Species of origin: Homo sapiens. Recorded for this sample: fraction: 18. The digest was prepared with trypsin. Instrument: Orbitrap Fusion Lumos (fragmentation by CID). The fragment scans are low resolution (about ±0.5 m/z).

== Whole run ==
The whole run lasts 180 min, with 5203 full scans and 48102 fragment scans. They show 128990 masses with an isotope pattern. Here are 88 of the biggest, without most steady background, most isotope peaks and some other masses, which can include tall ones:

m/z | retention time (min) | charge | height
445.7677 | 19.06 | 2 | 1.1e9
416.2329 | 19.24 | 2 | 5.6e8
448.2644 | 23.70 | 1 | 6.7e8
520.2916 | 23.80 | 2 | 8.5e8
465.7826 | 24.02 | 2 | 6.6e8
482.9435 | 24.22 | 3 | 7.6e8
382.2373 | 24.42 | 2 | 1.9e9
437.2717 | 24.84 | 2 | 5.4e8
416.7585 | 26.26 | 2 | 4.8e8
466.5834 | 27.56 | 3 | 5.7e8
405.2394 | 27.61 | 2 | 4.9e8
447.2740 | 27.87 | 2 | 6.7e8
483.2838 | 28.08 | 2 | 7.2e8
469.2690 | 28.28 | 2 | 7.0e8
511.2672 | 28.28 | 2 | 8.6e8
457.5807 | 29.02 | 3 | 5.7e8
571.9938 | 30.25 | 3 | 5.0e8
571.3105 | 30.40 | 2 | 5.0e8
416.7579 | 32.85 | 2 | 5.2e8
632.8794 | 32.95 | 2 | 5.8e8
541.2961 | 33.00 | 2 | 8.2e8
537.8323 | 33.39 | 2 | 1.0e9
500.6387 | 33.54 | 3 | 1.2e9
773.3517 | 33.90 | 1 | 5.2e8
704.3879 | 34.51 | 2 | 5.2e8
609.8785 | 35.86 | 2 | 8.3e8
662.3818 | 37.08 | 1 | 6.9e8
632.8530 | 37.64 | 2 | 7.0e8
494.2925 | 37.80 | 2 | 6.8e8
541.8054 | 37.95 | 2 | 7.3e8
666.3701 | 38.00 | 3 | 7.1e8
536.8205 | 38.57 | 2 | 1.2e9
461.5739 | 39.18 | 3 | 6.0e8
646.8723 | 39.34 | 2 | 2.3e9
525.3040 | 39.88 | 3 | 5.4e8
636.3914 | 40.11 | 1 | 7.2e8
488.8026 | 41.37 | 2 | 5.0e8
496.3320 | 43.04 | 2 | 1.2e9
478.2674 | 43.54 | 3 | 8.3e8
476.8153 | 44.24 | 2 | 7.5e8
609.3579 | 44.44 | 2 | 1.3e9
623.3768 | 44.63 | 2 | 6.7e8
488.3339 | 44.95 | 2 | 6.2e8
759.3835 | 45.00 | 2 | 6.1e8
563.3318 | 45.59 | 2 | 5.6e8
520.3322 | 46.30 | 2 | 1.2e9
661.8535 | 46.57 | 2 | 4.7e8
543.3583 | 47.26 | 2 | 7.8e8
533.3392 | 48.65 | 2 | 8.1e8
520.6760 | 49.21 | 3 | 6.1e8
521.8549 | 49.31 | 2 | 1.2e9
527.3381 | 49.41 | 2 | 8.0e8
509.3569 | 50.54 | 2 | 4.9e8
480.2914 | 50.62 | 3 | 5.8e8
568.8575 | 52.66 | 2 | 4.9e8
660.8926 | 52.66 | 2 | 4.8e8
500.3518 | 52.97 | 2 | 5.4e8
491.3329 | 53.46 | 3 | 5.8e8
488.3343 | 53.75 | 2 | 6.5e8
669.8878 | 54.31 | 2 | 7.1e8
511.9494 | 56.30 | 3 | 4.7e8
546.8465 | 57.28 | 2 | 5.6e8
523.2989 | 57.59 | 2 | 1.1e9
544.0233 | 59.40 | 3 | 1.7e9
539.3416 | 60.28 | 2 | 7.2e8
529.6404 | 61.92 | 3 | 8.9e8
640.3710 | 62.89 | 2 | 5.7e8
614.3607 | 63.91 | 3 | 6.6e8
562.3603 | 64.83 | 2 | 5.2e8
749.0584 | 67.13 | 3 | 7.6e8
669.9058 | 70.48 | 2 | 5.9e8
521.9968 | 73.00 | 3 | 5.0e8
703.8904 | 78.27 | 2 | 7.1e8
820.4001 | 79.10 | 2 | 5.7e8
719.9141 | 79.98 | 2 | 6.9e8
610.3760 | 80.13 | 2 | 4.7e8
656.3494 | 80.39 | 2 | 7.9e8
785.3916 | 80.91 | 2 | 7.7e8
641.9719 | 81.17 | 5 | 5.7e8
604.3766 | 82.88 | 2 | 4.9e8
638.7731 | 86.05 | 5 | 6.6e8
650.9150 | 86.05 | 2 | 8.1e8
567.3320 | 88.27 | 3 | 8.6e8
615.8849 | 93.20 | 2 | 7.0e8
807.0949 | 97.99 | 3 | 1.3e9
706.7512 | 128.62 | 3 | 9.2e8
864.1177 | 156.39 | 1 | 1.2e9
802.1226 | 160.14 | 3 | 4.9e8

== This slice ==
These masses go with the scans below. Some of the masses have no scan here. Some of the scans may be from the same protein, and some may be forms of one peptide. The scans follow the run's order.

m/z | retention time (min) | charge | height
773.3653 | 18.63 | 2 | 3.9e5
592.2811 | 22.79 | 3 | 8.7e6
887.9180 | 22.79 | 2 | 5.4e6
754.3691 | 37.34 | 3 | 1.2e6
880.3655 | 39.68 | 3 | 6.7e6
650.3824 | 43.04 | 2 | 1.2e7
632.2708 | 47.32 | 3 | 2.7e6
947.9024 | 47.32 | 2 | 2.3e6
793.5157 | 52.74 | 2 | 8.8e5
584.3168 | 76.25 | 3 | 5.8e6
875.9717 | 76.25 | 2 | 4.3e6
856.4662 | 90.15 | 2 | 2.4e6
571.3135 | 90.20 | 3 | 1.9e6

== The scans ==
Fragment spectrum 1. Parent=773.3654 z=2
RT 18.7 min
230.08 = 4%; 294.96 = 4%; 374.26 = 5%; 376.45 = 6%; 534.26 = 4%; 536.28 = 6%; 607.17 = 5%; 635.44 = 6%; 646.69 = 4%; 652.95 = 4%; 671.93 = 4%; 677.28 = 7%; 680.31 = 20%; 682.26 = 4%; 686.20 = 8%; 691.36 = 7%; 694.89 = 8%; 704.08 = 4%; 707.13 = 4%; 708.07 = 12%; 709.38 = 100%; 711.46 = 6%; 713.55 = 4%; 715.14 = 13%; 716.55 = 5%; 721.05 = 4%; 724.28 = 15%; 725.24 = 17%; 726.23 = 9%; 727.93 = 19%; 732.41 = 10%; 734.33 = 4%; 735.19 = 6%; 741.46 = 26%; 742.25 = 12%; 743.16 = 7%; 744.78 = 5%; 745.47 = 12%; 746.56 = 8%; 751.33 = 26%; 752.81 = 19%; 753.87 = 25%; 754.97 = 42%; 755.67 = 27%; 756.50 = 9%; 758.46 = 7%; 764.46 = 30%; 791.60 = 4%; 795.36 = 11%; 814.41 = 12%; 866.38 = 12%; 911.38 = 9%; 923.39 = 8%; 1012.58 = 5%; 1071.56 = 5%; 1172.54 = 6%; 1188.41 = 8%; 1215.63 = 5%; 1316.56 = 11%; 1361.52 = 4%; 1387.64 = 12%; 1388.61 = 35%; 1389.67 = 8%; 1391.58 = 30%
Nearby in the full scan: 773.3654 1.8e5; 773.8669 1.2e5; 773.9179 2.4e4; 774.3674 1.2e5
Candidates, best first: {"[+229.1629]-GSC[+57.0215]TC[+57.0215]AGSC[+57.0215]K[+229.1629]": "99%"}
Labelled peaks:
230.08 = 4% = ?; 294.96 = 4% = ?; 374.26 = 5% = b2; 376.45 = 6% = ?; 534.26 = 4% = b3; 536.28 = 6% = y2; 607.17 = 5% = a4; 635.44 = 6% = b4; 646.69 = 4% = ?; 652.95 = 4% = ?; 671.93 = 4% = ?; 677.28 = 7% = ?; 680.31 = 20% = y4; 682.26 = 4% = ?; 686.20 = 8% = ?; 691.36 = 7% = ?; 694.89 = 8% = ?; 704.08 = 4% = ?; 707.13 = 4% = ?; 708.07 = 12% = ?; 709.38 = 100% = ?; 711.46 = 6% = ?; 713.55 = 4% = ?; 715.14 = 13% = ?; 716.55 = 5% = ?; 721.05 = 4% = ?; 724.28 = 15% = ?; 725.24 = 17% = ?; 726.23 = 9% = ?; 727.93 = 19% = ?; 732.41 = 10% = ?; 734.33 = 4% = y5-NH3; 735.19 = 6% = ?; 741.46 = 26% = ?; 742.25 = 12% = ?; 743.16 = 7% = ?; 744.78 = 5% = ?; 745.47 = 12% = ?; 746.56 = 8% = ?; 751.33 = 26% = y5; 752.81 = 19% = ?; 753.87 = 25% = ?; 754.97 = 42% = ?; 755.67 = 27% = ?; 756.50 = 9% = ?; 758.46 = 7% = ?; 764.46 = 30% = precursor-H2O^2+; 791.60 = 4% = ?; 795.36 = 11% = b5; 814.41 = 12% = ?; 866.38 = 12% = b6; 911.38 = 9% = y6; 923.39 = 8% = b7; 1012.58 = 5% = y7; 1071.56 = 5% = ?; 1172.54 = 6% = y8; 1188.41 = 8% = ?; 1215.63 = 5% = ?; 1316.56 = 11% = ?; 1361.52 = 4% = ?; 1387.64 = 12% = ?; 1388.61 = 35% = ?; 1389.67 = 8% = ?; 1391.58 = 30% = ?

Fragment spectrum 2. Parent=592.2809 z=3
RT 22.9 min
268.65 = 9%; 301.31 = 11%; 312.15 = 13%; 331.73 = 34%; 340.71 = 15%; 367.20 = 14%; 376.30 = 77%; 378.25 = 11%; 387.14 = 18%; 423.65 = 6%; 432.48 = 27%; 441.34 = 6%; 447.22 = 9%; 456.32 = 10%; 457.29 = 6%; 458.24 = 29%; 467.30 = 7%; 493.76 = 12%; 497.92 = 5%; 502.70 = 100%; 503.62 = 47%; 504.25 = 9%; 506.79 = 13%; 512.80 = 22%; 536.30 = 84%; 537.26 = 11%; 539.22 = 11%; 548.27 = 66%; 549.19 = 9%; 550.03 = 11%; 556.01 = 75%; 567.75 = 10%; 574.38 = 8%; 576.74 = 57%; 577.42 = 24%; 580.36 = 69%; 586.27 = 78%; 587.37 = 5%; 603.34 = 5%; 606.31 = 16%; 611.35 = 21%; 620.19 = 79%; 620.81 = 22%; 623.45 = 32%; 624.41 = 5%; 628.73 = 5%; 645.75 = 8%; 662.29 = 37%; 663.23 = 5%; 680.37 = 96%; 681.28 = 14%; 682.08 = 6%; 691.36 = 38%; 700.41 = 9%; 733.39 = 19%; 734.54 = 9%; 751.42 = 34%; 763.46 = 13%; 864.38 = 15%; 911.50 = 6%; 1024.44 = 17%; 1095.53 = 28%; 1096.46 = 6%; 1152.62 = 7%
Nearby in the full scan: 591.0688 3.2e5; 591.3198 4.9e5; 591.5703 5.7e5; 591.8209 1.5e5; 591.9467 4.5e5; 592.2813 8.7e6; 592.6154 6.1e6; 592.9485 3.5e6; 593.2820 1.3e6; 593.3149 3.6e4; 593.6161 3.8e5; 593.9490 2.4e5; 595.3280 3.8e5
Against scan 1, this peptide measures about 229.10 Da heavier. Recurring here: scan 1's y2, y4, y5 and y6. Moved by the same mass: that scan's b2 to 603.34 (b5 here), b3 to 763.46 (b6 here), b4 to 864.38 (b7 here), b5 to 1024.44 (b8 here), b6 to 1095.53 (b9 here).
Candidates, best first: {"[+229.1629]-ATGGSC[+57.0215]TC[+57.0215]AGSC[+57.0215]K[+229.1629]": "99%"}
Labelled peaks:
268.65 = 9% = y2^2+; 301.31 = 11% = b1; 312.15 = 13% = y3^2+; 331.73 = 34% = ?; 340.71 = 15% = y4^2+; 367.20 = 14% = ?; 376.30 = 77% = y1; 378.25 = 11% = ?; 387.14 = 18% = ?; 423.65 = 6% = b7-H2O^2+; 432.48 = 27% = ?; 441.34 = 6% = b3-H2O; 447.22 = 9% = y6-H2O^2+; 456.32 = 10% = y6^2+; 457.29 = 6% = ?; 458.24 = 29% = ?; 467.30 = 7% = ?; 493.76 = 12% = ?; 497.92 = 5% = y7-H2O^2+; 502.70 = 100% = ?; 503.62 = 47% = ?; 504.25 = 9% = ?; 506.79 = 13% = y7^2+; 512.80 = 22% = b8^2+; 536.30 = 84% = y2; 537.26 = 11% = y2 isotope; 539.22 = 11% = b9-H2O^2+; 548.27 = 66% = b9^2+; 549.19 = 9% = ?; 550.03 = 11% = ?; 556.01 = 75% = ?; 567.75 = 10% = b10-H2O^2+; 574.38 = 8% = ?; 576.74 = 57% = b10^2+; 577.42 = 24% = ?; 580.36 = 69% = ?; 586.27 = 78% = precursor-H2O^3+; 587.37 = 5% = ?; 603.34 = 5% = b5; 606.31 = 16% = y3-NH3; 611.35 = 21% = b11-H2O^2+; 620.19 = 79% = b11^2+; 620.81 = 22% = ?; 623.45 = 32% = y3; 624.41 = 5% = y3 isotope; 628.73 = 5% = ?; 645.75 = 8% = ?; 662.29 = 37% = ?; 663.23 = 5% = ?; 680.37 = 96% = y4; 681.28 = 14% = y4 isotope; 682.08 = 6% = ?; 691.36 = 38% = b12-H2O^2+; 700.41 = 9% = b12^2+; 733.39 = 19% = y5-H2O; 734.54 = 9% = y5-H2O isotope; 751.42 = 34% = y5; 763.46 = 13% = b6; 864.38 = 15% = b7; 911.50 = 6% = y6; 1024.44 = 17% = b8; 1095.53 = 28% = b9; 1096.46 = 6% = b9 isotope; 1152.62 = 7% = b10

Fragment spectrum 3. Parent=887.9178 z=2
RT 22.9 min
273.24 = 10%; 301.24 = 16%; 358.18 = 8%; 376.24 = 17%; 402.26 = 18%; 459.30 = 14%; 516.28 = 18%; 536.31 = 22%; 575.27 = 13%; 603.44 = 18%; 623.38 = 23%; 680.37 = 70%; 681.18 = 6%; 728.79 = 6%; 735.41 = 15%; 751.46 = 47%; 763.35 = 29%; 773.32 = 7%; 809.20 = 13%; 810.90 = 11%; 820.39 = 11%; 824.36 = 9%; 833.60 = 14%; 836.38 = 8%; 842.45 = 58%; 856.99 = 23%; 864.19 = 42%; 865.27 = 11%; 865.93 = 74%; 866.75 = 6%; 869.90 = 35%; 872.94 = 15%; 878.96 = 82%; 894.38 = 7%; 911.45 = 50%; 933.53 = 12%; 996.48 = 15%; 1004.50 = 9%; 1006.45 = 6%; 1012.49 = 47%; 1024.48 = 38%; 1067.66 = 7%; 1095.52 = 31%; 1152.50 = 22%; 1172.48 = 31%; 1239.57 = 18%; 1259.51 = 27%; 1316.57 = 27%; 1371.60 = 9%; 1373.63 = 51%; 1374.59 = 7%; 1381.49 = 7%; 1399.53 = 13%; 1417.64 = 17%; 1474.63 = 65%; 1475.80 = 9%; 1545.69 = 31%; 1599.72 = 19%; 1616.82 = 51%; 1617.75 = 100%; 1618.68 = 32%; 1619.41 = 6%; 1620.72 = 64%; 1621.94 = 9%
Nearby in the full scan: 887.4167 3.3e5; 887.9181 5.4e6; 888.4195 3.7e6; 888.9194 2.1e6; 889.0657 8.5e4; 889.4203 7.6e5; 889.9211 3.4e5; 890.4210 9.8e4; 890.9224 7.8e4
The same neutral mass as scan 2, in a different charge state and at about the same time. Shared peaks include scan 2's b9, b10, y1, y2, y3, y4, y5 and y6.
Candidates, best first: {"[+229.1629]-ATGGSC[+57.0215]TC[+57.0215]AGSC[+57.0215]K[+229.1629]": "99%"}
Labelled peaks:
273.24 = 10% = a1; 301.24 = 16% = b1; 358.18 = 8% = y1-H2O; 376.24 = 17% = y1; 402.26 = 18% = b2; 459.30 = 14% = b3; 516.28 = 18% = b4; 536.31 = 22% = y2; 575.27 = 13% = a5; 603.44 = 18% = b5; 623.38 = 23% = y3; 680.37 = 70% = y4; 681.18 = 6% = y4 isotope; 728.79 = 6% = y12-H2O^2+; 735.41 = 15% = a6; 751.46 = 47% = y5; 763.35 = 29% = b6; 773.32 = 7% = ?; 809.20 = 13% = ?; 810.90 = 11% = ?; 820.39 = 11% = ?; 824.36 = 9% = ?; 833.60 = 14% = ?; 836.38 = 8% = a7; 842.45 = 58% = ?; 856.99 = 23% = ?; 864.19 = 42% = ?; 865.27 = 11% = ?; 865.93 = 74% = ?; 866.75 = 6% = ?; 869.90 = 35% = ?; 872.94 = 15% = ?; 878.96 = 82% = precursor-H2O^2+; 894.38 = 7% = y6-NH3; 911.45 = 50% = y6; 933.53 = 12% = ?; 996.48 = 15% = a8; 1004.50 = 9% = ?; 1006.45 = 6% = b8-H2O; 1012.49 = 47% = y7; 1024.48 = 38% = b8; 1067.66 = 7% = ?; 1095.52 = 31% = b9; 1152.50 = 22% = b10; 1172.48 = 31% = y8; 1239.57 = 18% = b11; 1259.51 = 27% = y9; 1316.57 = 27% = y10; 1371.60 = 9% = a12; 1373.63 = 51% = y11; 1374.59 = 7% = y11 isotope; 1381.49 = 7% = b12-H2O; 1399.53 = 13% = b12; 1417.64 = 17% = ?; 1474.63 = 65% = y12; 1475.80 = 9% = y12 isotope; 1545.69 = 31% = ?; 1599.72 = 19% = ?; 1616.82 = 51% = ?; 1617.75 = 100% = ?; 1618.68 = 32% = ?; 1619.41 = 6% = ?; 1620.72 = 64% = ?; 1621.94 = 9% = ?

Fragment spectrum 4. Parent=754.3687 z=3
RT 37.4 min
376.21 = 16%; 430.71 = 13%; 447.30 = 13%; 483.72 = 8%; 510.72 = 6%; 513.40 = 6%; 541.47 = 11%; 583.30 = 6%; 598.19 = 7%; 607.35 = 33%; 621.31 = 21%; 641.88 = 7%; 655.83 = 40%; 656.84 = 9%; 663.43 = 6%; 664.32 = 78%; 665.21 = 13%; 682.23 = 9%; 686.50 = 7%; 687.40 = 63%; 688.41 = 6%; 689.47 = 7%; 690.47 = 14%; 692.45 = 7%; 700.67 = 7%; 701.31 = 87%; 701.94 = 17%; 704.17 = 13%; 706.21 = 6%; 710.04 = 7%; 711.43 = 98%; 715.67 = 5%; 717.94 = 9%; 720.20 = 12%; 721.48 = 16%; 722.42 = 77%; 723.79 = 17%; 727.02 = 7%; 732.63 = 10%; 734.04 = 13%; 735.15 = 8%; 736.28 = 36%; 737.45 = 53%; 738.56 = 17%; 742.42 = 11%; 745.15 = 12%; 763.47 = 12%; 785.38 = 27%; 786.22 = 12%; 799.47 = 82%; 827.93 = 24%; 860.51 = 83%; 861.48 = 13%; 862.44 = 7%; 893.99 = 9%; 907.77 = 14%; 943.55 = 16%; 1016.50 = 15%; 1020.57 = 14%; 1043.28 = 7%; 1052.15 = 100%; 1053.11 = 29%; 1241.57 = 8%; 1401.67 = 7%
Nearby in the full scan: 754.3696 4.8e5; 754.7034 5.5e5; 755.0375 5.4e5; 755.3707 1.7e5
Candidates, best first: {"[+229.1629]-K[+229.1629]SC[+57.0215]C[+57.0215]SC[+57.0215]C[+57.0215]PVGC[+57.0215]AK[+229.1629]": "99%"}
Labelled peaks:
376.21 = 16% = y1; 430.71 = 13% = y6^2+; 447.30 = 13% = y2; 483.72 = 8% = ?; 510.72 = 6% = y7^2+; 513.40 = 6% = ?; 541.47 = 11% = b5^2+; 583.30 = 6% = ?; 598.19 = 7% = ?; 607.35 = 33% = y3; 621.31 = 21% = b6^2+; 641.88 = 7% = ?; 655.83 = 40% = ?; 656.84 = 9% = ?; 663.43 = 6% = ?; 664.32 = 78% = y4; 665.21 = 13% = y4 isotope; 682.23 = 9% = ?; 686.50 = 7% = ?; 687.40 = 63% = ?; 688.41 = 6% = ?; 689.47 = 7% = ?; 690.47 = 14% = ?; 692.45 = 7% = b7-H2O^2+; 700.67 = 7% = ?; 701.31 = 87% = b7^2+; 701.94 = 17% = ?; 704.17 = 13% = ?; 706.21 = 6% = ?; 710.04 = 7% = ?; 711.43 = 98% = ?; 715.67 = 5% = ?; 717.94 = 9% = ?; 720.20 = 12% = ?; 721.48 = 16% = ?; 722.42 = 77% = ?; 723.79 = 17% = ?; 727.02 = 7% = ?; 732.63 = 10% = ?; 734.04 = 13% = ?; 735.15 = 8% = ?; 736.28 = 36% = ?; 737.45 = 53% = ?; 738.56 = 17% = ?; 742.42 = 11% = ?; 745.15 = 12% = ?; 763.47 = 12% = y5; 785.38 = 27% = y11-H2O^2+; 786.22 = 12% = ?; 799.47 = 82% = b9^2+; 827.93 = 24% = b10^2+; 860.51 = 83% = y6; 861.48 = 13% = y6 isotope; 862.44 = 7% = ?; 893.99 = 9% = ?; 907.77 = 14% = b11^2+; 943.55 = 16% = b12^2+; 1016.50 = 15% = ?; 1020.57 = 14% = y7; 1043.28 = 7% = ?; 1052.15 = 100% = ?; 1053.11 = 29% = ?; 1241.57 = 8% = b6; 1401.67 = 7% = b7

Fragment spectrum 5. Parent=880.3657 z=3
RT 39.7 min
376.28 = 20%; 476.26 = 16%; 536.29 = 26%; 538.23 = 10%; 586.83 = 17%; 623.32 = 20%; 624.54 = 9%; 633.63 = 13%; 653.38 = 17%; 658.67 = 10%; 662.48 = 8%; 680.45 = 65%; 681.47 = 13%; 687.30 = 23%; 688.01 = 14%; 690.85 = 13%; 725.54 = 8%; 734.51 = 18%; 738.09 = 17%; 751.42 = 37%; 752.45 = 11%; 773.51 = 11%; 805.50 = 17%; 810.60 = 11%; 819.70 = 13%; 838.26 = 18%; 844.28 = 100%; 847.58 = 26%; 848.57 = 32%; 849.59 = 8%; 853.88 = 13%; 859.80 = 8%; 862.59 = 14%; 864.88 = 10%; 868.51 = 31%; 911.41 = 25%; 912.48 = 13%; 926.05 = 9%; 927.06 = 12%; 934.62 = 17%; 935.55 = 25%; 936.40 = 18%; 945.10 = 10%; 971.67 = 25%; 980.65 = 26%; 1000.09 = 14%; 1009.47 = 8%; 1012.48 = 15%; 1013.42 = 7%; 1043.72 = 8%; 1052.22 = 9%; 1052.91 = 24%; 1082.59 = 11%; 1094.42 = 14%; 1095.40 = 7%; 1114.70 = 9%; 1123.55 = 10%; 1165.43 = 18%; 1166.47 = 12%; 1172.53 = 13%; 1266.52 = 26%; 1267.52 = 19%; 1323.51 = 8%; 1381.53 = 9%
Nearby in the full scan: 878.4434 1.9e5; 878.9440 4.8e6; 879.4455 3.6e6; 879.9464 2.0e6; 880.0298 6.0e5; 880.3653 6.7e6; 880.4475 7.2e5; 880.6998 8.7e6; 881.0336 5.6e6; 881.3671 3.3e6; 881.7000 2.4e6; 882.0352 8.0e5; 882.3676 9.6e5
Against scan 3, the neutral mass is about 864.25 Da heavier. Shared peaks include scan 3's y1, y2, y3, y4, y5, y6, y7 and y8. Shifted by that mass: that scan's b1 to 1165.43 (b8 here), b2 to 1266.52 (b9 here), b3 to 1323.51 (b10 here).
Candidates, best first: {"[+229.1629]-MDPNC[+57.0215]SC[+57.0215]ATGGSC[+57.0215]TC[+57.0215]AGSC[+57.0215]K[+229.1629]": "99%"}
Labelled peaks:
376.28 = 20% = y1; 476.26 = 16% = b2; 536.29 = 26% = y2; 538.23 = 10% = ?; 586.83 = 17% = y8^2+; 623.32 = 20% = y3; 624.54 = 9% = ?; 633.63 = 13% = ?; 653.38 = 17% = b10-H2O^2+; 658.67 = 10% = y10^2+; 662.48 = 8% = ?; 680.45 = 65% = y4; 681.47 = 13% = y4 isotope; 687.30 = 23% = b4 or y11^2+; 688.01 = 14% = ?; 690.85 = 13% = b11^2+; 725.54 = 8% = b12-H2O^2+; 734.51 = 18% = b12^2+; 738.09 = 17% = y12^2+; 751.42 = 37% = y5; 752.45 = 11% = y5 isotope; 773.51 = 11% = y13^2+; 805.50 = 17% = b13-H2O^2+; 810.60 = 11% = ?; 819.70 = 13% = ?; 838.26 = 18% = ?; 844.28 = 100% = y14-H2O^2+; 847.58 = 26% = ?; 848.57 = 32% = ?; 849.59 = 8% = ?; 853.88 = 13% = ?; 859.80 = 8% = ?; 862.59 = 14% = ?; 864.88 = 10% = b14^2+; 868.51 = 31% = ?; 911.41 = 25% = y6; 912.48 = 13% = y6 isotope; 926.05 = 9% = ?; 927.06 = 12% = ?; 934.62 = 17% = ?; 935.55 = 25% = ?; 936.40 = 18% = ?; 945.10 = 10% = b15^2+; 971.67 = 25% = ?; 980.65 = 26% = b16^2+; 1000.09 = 14% = b17-H2O^2+; 1009.47 = 8% = ?; 1012.48 = 15% = y7; 1013.42 = 7% = y7 isotope; 1043.72 = 8% = ?; 1052.22 = 9% = ?; 1052.91 = 24% = ?; 1082.59 = 11% = y18^2+; 1094.42 = 14% = b7; 1095.40 = 7% = b7 isotope; 1114.70 = 9% = ?; 1123.55 = 10% = b19-H2O^2+; 1165.43 = 18% = b8; 1166.47 = 12% = b8 isotope; 1172.53 = 13% = y8; 1266.52 = 26% = b9; 1267.52 = 19% = b9 isotope; 1323.51 = 8% = b10; 1381.53 = 9% = ?

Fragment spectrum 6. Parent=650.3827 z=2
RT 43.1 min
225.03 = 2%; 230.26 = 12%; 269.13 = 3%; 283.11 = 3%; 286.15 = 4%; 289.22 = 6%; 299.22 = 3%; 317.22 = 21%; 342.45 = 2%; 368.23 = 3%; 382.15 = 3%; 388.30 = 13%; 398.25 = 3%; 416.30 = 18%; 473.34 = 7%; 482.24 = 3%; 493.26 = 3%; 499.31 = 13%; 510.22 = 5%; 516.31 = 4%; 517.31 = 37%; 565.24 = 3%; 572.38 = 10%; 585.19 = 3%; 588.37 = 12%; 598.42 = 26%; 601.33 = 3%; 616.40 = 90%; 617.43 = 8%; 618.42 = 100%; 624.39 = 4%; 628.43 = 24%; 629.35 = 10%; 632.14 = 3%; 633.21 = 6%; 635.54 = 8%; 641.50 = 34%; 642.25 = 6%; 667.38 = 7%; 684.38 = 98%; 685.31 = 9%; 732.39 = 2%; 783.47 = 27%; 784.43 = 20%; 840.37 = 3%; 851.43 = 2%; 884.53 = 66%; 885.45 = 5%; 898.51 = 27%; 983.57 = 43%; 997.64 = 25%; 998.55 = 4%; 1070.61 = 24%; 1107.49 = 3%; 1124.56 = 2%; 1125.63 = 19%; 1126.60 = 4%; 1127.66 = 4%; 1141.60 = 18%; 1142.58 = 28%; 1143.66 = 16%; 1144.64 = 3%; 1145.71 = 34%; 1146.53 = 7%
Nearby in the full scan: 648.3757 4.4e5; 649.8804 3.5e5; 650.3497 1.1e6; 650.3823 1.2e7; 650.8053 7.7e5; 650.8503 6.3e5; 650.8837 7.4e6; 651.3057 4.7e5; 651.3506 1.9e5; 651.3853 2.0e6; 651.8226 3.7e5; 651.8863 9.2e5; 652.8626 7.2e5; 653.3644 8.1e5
Candidates, best first: {"[+229.1629]-SVTVPANVQR": "99%"}
Labelled peaks:
225.03 = 2% = ?; 230.26 = 12% = ?; 269.13 = 3% = ?; 283.11 = 3% = ?; 286.15 = 4% = y2-NH3; 289.22 = 6% = a1; 299.22 = 3% = ?; 317.22 = 21% = b1; 342.45 = 2% = ?; 368.23 = 3% = ?; 382.15 = 3% = ?; 388.30 = 13% = a2; 398.25 = 3% = b2-H2O; 416.30 = 18% = b2; 473.34 = 7% = ?; 482.24 = 3% = ?; 493.26 = 3% = ?; 499.31 = 13% = b3-H2O or y4-NH3; 510.22 = 5% = ?; 516.31 = 4% = y4; 517.31 = 37% = b3; 565.24 = 3% = ?; 572.38 = 10% = ?; 585.19 = 3% = ?; 588.37 = 12% = a4; 598.42 = 26% = b4-H2O; 601.33 = 3% = ?; 616.40 = 90% = b4; 617.43 = 8% = b4 isotope; 618.42 = 100% = ?; 624.39 = 4% = ?; 628.43 = 24% = ?; 629.35 = 10% = ?; 632.14 = 3% = ?; 633.21 = 6% = ?; 635.54 = 8% = ?; 641.50 = 34% = precursor-H2O^2+; 642.25 = 6% = ?; 667.38 = 7% = y6-NH3; 684.38 = 98% = y6; 685.31 = 9% = y6 isotope; 732.39 = 2% = ?; 783.47 = 27% = y7; 784.43 = 20% = ?; 840.37 = 3% = ?; 851.43 = 2% = ?; 884.53 = 66% = y8; 885.45 = 5% = y8 isotope; 898.51 = 27% = b7; 983.57 = 43% = y9; 997.64 = 25% = b8; 998.55 = 4% = b8 isotope; 1070.61 = 24% = ?; 1107.49 = 3% = ?; 1124.56 = 2% = ?; 1125.63 = 19% = b9; 1126.60 = 4% = b9 isotope; 1127.66 = 4% = ?; 1141.60 = 18% = ?; 1142.58 = 28% = ?; 1143.66 = 16% = ?; 1144.64 = 3% = ?; 1145.71 = 34% = ?; 1146.53 = 7% = ?

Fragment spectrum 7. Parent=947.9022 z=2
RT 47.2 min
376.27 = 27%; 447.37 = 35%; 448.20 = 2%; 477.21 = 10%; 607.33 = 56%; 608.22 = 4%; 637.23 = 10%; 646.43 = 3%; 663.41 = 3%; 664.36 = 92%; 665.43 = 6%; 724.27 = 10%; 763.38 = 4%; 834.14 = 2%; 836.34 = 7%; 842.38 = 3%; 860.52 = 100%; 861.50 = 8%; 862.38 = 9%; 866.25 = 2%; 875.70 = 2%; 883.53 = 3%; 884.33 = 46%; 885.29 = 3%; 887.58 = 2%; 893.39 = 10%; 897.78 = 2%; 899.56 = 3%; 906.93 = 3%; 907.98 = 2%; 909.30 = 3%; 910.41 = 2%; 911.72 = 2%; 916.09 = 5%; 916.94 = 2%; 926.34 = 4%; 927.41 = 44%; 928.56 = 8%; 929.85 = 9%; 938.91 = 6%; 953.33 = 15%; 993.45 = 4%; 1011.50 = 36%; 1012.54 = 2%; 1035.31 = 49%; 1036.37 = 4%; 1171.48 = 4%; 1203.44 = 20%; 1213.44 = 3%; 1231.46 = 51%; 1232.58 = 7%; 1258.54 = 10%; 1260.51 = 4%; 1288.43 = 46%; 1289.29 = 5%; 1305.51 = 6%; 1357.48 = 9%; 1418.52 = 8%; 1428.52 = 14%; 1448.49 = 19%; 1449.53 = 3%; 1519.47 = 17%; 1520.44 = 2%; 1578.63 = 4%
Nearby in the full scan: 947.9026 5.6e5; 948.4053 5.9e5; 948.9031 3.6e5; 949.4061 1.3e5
Compared with scan 4, this peptide measures about 366.29 Da lighter. The peaks in common include that scan's y1, y2, y3, y4, y5 and y6. Shifted by that mass: scan 4's b7 to 1035.31 (b6 here).
Candidates, best first: {"[+229.1629]-SC[+57.0215]C[+57.0215]SC[+57.0215]C[+47.9847]PVGC[+57.0215]AK[+229.1629]": "90%"}
Labelled peaks:
376.27 = 27% = y1; 447.37 = 35% = y2; 448.20 = 2% = y2 isotope; 477.21 = 10% = b2; 607.33 = 56% = y3; 608.22 = 4% = y3 isotope; 637.23 = 10% = b3; 646.43 = 3% = y4-H2O; 663.41 = 3% = ?; 664.36 = 92% = y4; 665.43 = 6% = y4 isotope; 724.27 = 10% = b4; 763.38 = 4% = y5; 834.14 = 2% = ?; 836.34 = 7% = ?; 842.38 = 3% = ?; 860.52 = 100% = y6; 861.50 = 8% = y6 isotope; 862.38 = 9% = ?; 866.25 = 2% = b5-H2O; 875.70 = 2% = ?; 883.53 = 3% = ?; 884.33 = 46% = b5; 885.29 = 3% = b5 isotope; 887.58 = 2% = ?; 893.39 = 10% = ?; 897.78 = 2% = ?; 899.56 = 3% = ?; 906.93 = 3% = ?; 907.98 = 2% = ?; 909.30 = 3% = ?; 910.41 = 2% = ?; 911.72 = 2% = ?; 916.09 = 5% = ?; 916.94 = 2% = ?; 926.34 = 4% = ?; 927.41 = 44% = ?; 928.56 = 8% = ?; 929.85 = 9% = ?; 938.91 = 6% = precursor-H2O^2+; 953.33 = 15% = ?; 993.45 = 4% = y7-H2O; 1011.50 = 36% = y7; 1012.54 = 2% = y7 isotope; 1035.31 = 49% = b6; 1036.37 = 4% = b6 isotope; 1171.48 = 4% = y8; 1203.44 = 20% = a8; 1213.44 = 3% = b8-H2O; 1231.46 = 51% = b8; 1232.58 = 7% = b8 isotope; 1258.54 = 10% = y9; 1260.51 = 4% = a9; 1288.43 = 46% = b9; 1289.29 = 5% = b9 isotope; 1305.51 = 6% = ?; 1357.48 = 9% = ?; 1418.52 = 8% = y10; 1428.52 = 14% = ?; 1448.49 = 19% = b10; 1449.53 = 3% = b10 isotope; 1519.47 = 17% = b11; 1520.44 = 2% = b11 isotope; 1578.63 = 4% = y11

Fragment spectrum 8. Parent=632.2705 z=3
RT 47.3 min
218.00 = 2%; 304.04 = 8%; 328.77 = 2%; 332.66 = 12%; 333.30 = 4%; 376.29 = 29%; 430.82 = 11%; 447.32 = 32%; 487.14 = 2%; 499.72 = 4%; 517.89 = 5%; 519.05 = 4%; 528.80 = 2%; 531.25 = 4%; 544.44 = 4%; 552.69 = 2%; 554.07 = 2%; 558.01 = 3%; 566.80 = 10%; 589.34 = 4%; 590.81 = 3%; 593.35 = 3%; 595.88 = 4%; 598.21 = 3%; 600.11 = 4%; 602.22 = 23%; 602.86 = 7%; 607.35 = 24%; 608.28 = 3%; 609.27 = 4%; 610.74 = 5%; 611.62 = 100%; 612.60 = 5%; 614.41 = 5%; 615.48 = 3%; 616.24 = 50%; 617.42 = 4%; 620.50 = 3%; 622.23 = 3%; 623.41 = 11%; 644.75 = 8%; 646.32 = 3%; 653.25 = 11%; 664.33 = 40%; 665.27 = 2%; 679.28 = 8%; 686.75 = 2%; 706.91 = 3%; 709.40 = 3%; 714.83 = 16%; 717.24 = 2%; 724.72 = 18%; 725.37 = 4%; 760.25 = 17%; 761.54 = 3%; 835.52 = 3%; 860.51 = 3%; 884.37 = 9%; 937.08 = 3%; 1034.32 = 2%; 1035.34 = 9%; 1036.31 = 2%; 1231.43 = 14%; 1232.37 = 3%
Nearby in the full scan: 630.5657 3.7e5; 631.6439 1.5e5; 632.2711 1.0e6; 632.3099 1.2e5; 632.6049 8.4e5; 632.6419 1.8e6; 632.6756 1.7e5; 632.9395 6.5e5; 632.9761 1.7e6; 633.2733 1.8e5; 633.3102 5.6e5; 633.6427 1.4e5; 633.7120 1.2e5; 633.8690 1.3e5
The same neutral mass as scan 7, in a different charge state and at about the same time. The peaks in common include scan 7's b5, b6, b8, y1, y2, y3, y4 and y6.
Candidates, best first: {"[+229.1629]-SC[+57.0215]C[+57.0215]SC[+57.0215]C[+47.9847]PVGC[+57.0215]AK[+229.1629]": "90%"}
Labelled peaks:
218.00 = 2% = ?; 304.04 = 8% = y3^2+; 328.77 = 2% = ?; 332.66 = 12% = y4^2+; 333.30 = 4% = ?; 376.29 = 29% = y1; 430.82 = 11% = y6^2+; 447.32 = 32% = y2; 487.14 = 2% = ?; 499.72 = 4% = ?; 517.89 = 5% = ?; 519.05 = 4% = ?; 528.80 = 2% = ?; 531.25 = 4% = ?; 544.44 = 4% = ?; 552.69 = 2% = ?; 554.07 = 2% = ?; 558.01 = 3% = ?; 566.80 = 10% = b7^2+; 589.34 = 4% = y3-H2O; 590.81 = 3% = ?; 593.35 = 3% = ?; 595.88 = 4% = ?; 598.21 = 3% = ?; 600.11 = 4% = ?; 602.22 = 23% = ?; 602.86 = 7% = ?; 607.35 = 24% = y3; 608.28 = 3% = y3 isotope; 609.27 = 4% = a3; 610.74 = 5% = ?; 611.62 = 100% = ?; 612.60 = 5% = ?; 614.41 = 5% = ?; 615.48 = 3% = ?; 616.24 = 50% = b8^2+; 617.42 = 4% = ?; 620.50 = 3% = ?; 622.23 = 3% = ?; 623.41 = 11% = ?; 644.75 = 8% = b9^2+; 646.32 = 3% = y4-H2O; 653.25 = 11% = ?; 664.33 = 40% = y4; 665.27 = 2% = y4 isotope; 679.28 = 8% = ?; 686.75 = 2% = ?; 706.91 = 3% = ?; 709.40 = 3% = ?; 714.83 = 16% = ?; 717.24 = 2% = ?; 724.72 = 18% = b10^2+; 725.37 = 4% = ?; 760.25 = 17% = b11^2+; 761.54 = 3% = ?; 835.52 = 3% = ?; 860.51 = 3% = y6; 884.37 = 9% = b5; 937.08 = 3% = ?; 1034.32 = 2% = ?; 1035.34 = 9% = b6; 1036.31 = 2% = b6 isotope; 1231.43 = 14% = b8; 1232.37 = 3% = b8 isotope

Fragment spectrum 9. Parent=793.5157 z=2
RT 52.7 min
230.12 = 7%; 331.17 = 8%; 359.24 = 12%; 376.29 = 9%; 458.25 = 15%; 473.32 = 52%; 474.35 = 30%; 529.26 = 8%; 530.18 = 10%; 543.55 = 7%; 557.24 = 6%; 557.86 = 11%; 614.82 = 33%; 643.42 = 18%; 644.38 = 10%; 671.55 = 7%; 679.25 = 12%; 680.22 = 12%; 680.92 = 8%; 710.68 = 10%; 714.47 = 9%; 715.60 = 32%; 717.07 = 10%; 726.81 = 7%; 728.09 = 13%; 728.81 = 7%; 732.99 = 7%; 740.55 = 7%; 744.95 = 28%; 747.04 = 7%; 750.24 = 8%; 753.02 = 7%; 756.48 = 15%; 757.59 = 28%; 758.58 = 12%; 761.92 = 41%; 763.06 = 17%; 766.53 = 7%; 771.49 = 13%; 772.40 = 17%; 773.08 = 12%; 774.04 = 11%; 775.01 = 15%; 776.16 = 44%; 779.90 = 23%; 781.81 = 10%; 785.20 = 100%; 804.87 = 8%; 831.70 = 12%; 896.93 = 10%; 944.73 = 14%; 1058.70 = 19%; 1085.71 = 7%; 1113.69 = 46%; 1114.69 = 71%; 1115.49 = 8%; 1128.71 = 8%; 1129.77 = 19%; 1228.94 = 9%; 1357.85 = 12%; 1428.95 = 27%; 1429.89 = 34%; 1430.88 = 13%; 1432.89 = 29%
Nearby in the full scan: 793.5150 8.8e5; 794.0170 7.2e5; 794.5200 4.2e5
Candidates, best first: {"[+229.1629]-EVANLK[+229.1629]PK[+229.1629]": "99%"}
Labelled peaks:
230.12 = 7% = ?; 331.17 = 8% = a1; 359.24 = 12% = b1; 376.29 = 9% = y1; 458.25 = 15% = b2; 473.32 = 52% = y2; 474.35 = 30% = ?; 529.26 = 8% = b3; 530.18 = 10% = ?; 543.55 = 7% = ?; 557.24 = 6% = ?; 557.86 = 11% = ?; 614.82 = 33% = y7^2+; 643.42 = 18% = b4; 644.38 = 10% = b4 isotope; 671.55 = 7% = ?; 679.25 = 12% = ?; 680.22 = 12% = ?; 680.92 = 8% = ?; 710.68 = 10% = ?; 714.47 = 9% = ?; 715.60 = 32% = ?; 717.07 = 10% = ?; 726.81 = 7% = ?; 728.09 = 13% = ?; 728.81 = 7% = ?; 732.99 = 7% = ?; 740.55 = 7% = ?; 744.95 = 28% = ?; 747.04 = 7% = ?; 750.24 = 8% = ?; 753.02 = 7% = ?; 756.48 = 15% = b5; 757.59 = 28% = ?; 758.58 = 12% = ?; 761.92 = 41% = ?; 763.06 = 17% = ?; 766.53 = 7% = ?; 771.49 = 13% = ?; 772.40 = 17% = ?; 773.08 = 12% = ?; 774.04 = 11% = ?; 775.01 = 15% = ?; 776.16 = 44% = ?; 779.90 = 23% = ?; 781.81 = 10% = ?; 785.20 = 100% = ?; 804.87 = 8% = ?; 831.70 = 12% = ?; 896.93 = 10% = ?; 944.73 = 14% = ?; 1058.70 = 19% = ?; 1085.71 = 7% = a6; 1113.69 = 46% = b6; 1114.69 = 71% = ?; 1115.49 = 8% = ?; 1128.71 = 8% = y6; 1129.77 = 19% = ?; 1228.94 = 9% = ?; 1357.85 = 12% = ?; 1428.95 = 27% = ?; 1429.89 = 34% = ?; 1430.88 = 13% = ?; 1432.89 = 29% = ?

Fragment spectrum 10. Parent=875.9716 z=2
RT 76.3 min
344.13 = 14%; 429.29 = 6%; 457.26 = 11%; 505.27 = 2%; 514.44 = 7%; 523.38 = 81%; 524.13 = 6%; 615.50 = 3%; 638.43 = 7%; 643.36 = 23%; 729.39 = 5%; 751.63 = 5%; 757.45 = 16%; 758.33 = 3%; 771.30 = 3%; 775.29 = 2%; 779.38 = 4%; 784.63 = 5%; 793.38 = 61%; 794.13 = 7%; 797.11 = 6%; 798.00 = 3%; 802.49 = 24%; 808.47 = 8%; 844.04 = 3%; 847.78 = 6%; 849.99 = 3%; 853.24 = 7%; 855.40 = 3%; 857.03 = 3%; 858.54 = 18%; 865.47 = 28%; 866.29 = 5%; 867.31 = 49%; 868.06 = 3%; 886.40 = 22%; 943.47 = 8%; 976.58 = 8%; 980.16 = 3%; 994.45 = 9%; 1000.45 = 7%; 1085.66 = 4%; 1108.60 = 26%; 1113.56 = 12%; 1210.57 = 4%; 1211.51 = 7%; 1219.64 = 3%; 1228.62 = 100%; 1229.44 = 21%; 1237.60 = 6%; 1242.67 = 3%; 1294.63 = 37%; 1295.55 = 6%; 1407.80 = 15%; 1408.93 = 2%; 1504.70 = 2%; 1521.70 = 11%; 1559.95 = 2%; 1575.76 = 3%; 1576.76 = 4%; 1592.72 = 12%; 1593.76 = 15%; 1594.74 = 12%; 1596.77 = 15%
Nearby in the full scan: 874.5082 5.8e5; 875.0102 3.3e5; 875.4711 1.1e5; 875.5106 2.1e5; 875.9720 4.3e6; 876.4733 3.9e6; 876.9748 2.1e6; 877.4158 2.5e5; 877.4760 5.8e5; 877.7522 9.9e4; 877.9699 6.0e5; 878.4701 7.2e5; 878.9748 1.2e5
Candidates, best first: {"[+229.1629]-NIGENEGGIDK[+229.1629]F": "99%"}
Labelled peaks:
344.13 = 14% = b1; 429.29 = 6% = a2; 457.26 = 11% = b2; 505.27 = 2% = y2-H2O; 514.44 = 7% = b3; 523.38 = 81% = y2; 524.13 = 6% = ?; 615.50 = 3% = a4; 638.43 = 7% = y3; 643.36 = 23% = b4; 729.39 = 5% = a5; 751.63 = 5% = ?; 757.45 = 16% = b5; 758.33 = 3% = b5 isotope; 771.30 = 3% = ?; 775.29 = 2% = ?; 779.38 = 4% = ?; 784.63 = 5% = ?; 793.38 = 61% = b11^2+; 794.13 = 7% = ?; 797.11 = 6% = ?; 798.00 = 3% = ?; 802.49 = 24% = ?; 808.47 = 8% = y5; 844.04 = 3% = ?; 847.78 = 6% = ?; 849.99 = 3% = ?; 853.24 = 7% = ?; 855.40 = 3% = ?; 857.03 = 3% = ?; 858.54 = 18% = a6; 865.47 = 28% = y6; 866.29 = 5% = y6 isotope; 867.31 = 49% = precursor-H2O^2+; 868.06 = 3% = ?; 886.40 = 22% = b6; 943.47 = 8% = b7; 976.58 = 8% = y7-H2O; 980.16 = 3% = ?; 994.45 = 9% = y7; 1000.45 = 7% = b8; 1085.66 = 4% = a9; 1108.60 = 26% = y8; 1113.56 = 12% = b9; 1210.57 = 4% = b10-H2O; 1211.51 = 7% = b10-NH3; 1219.64 = 3% = y9-H2O; 1228.62 = 100% = b10; 1229.44 = 21% = b10 isotope; 1237.60 = 6% = y9; 1242.67 = 3% = ?; 1294.63 = 37% = y10; 1295.55 = 6% = y10 isotope; 1407.80 = 15% = y11; 1408.93 = 2% = y11 isotope; 1504.70 = 2% = ?; 1521.70 = 11% = ?; 1559.95 = 2% = ?; 1575.76 = 3% = ?; 1576.76 = 4% = ?; 1592.72 = 12% = ?; 1593.76 = 15% = ?; 1594.74 = 12% = ?; 1596.77 = 15% = ?

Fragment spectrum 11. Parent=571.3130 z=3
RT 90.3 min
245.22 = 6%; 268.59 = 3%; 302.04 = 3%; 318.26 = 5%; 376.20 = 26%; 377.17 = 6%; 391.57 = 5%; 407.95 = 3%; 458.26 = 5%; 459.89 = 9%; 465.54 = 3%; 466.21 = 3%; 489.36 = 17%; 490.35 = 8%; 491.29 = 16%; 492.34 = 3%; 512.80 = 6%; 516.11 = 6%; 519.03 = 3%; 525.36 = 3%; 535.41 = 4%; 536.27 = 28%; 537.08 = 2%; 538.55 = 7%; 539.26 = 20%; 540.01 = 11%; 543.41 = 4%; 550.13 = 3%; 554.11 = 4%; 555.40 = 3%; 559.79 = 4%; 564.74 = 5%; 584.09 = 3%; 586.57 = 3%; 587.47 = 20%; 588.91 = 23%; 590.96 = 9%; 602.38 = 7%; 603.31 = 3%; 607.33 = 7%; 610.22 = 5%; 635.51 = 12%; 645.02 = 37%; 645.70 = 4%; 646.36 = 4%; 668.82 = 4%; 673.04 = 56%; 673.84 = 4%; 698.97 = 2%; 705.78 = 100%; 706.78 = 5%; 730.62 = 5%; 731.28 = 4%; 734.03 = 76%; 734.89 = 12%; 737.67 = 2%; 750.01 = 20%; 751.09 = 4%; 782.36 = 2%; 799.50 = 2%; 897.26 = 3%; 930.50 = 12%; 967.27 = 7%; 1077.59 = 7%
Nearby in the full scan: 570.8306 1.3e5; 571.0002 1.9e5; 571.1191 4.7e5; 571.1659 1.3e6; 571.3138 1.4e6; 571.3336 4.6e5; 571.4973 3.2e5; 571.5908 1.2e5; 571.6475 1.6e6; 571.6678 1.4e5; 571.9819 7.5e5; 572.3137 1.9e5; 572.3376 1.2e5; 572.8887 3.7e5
Candidates, best first: {"[+229.1629]-LVENGGMFVC[+57.0215]K[+229.1629]": "90%"}
Labelled peaks:
245.22 = 6% = ?; 268.59 = 3% = ?; 302.04 = 3% = ?; 318.26 = 5% = ?; 376.20 = 26% = y1; 377.17 = 6% = y1 isotope; 391.57 = 5% = ?; 407.95 = 3% = ?; 458.26 = 5% = ?; 459.89 = 9% = ?; 465.54 = 3% = ?; 466.21 = 3% = ?; 489.36 = 17% = ?; 490.35 = 8% = ?; 491.29 = 16% = ?; 492.34 = 3% = ?; 512.80 = 6% = ?; 516.11 = 6% = ?; 519.03 = 3% = ?; 525.36 = 3% = ?; 535.41 = 4% = ?; 536.27 = 28% = y2; 537.08 = 2% = y2 isotope; 538.55 = 7% = ?; 539.26 = 20% = b8^2+; 540.01 = 11% = ?; 543.41 = 4% = a3; 550.13 = 3% = ?; 554.11 = 4% = ?; 555.40 = 3% = ?; 559.79 = 4% = ?; 564.74 = 5% = ?; 584.09 = 3% = ?; 586.57 = 3% = ?; 587.47 = 20% = ?; 588.91 = 23% = b9^2+; 590.96 = 9% = ?; 602.38 = 7% = ?; 603.31 = 3% = ?; 607.33 = 7% = ?; 610.22 = 5% = ?; 635.51 = 12% = y3; 645.02 = 37% = ?; 645.70 = 4% = ?; 646.36 = 4% = ?; 668.82 = 4% = b10^2+; 673.04 = 56% = ?; 673.84 = 4% = ?; 698.97 = 2% = ?; 705.78 = 100% = ?; 706.78 = 5% = ?; 730.62 = 5% = ?; 731.28 = 4% = ?; 734.03 = 76% = ?; 734.89 = 12% = ?; 737.67 = 2% = ?; 750.01 = 20% = ?; 751.09 = 4% = ?; 782.36 = 2% = ?; 799.50 = 2% = b6; 897.26 = 3% = ?; 930.50 = 12% = b7; 967.27 = 7% = ?; 1077.59 = 7% = b8

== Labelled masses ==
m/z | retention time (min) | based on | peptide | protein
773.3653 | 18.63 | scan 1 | [+229.1629]-GSC[+57.0215]TC[+57.0215]AGSC[+57.0215]K[+229.1629] | MT1E
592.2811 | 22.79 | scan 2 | [+229.1629]-ATGGSC[+57.0215]TC[+57.0215]AGSC[+57.0215]K[+229.1629] | MT1E
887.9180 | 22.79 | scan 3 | [+229.1629]-ATGGSC[+57.0215]TC[+57.0215]AGSC[+57.0215]K[+229.1629] | MT1E
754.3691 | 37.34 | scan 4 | [+229.1629]-K[+229.1629]SC[+57.0215]C[+57.0215]SC[+57.0215]C[+57.0215]PVGC[+57.0215]AK[+229.1629] | MT1E (or a close relative)
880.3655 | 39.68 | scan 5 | [+229.1629]-MDPNC[+57.0215]SC[+57.0215]ATGGSC[+57.0215]TC[+57.0215]AGSC[+57.0215]K[+229.1629] | MT1E
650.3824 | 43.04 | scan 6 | [+229.1629]-SVTVPANVQR | AIMP2
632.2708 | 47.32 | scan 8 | [+229.1629]-SC[+57.0215]C[+57.0215]SC[+57.0215]C[+47.9847]PVGC[+57.0215]AK[+229.1629] | MT1E (or a close relative)
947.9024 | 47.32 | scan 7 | [+229.1629]-SC[+57.0215]C[+57.0215]SC[+57.0215]C[+47.9847]PVGC[+57.0215]AK[+229.1629] | MT1E (or a close relative)
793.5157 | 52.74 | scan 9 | [+229.1629]-EVANLK[+229.1629]PK[+229.1629] | SUPT5H
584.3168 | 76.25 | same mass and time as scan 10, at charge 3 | [+229.1629]-NIGENEGGIDK[+229.1629]F | GBE1
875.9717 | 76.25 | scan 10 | [+229.1629]-NIGENEGGIDK[+229.1629]F | GBE1
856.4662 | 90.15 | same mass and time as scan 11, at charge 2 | [+229.1629]-LVENGGMFVC[+57.0215]K[+229.1629] | SUPT5H
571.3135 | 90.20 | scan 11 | [+229.1629]-LVENGGMFVC[+57.0215]K[+229.1629] | SUPT5H

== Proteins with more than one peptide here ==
- Scans 1, 2, 3, 4, 5, 7 and 8: 5 peptides of Metallothionein-1E (MT1E, P04732). These scans cover residues 1-20 and 31-43 of its 61 residues. 2 of the peptides could also come from a close relative.
- Scans 9 and 11: 2 peptides of Transcription elongation factor SPT5 (SUPT5H, O00267). These scans cover residues 269-276 and 629-639 of its 1087 residues.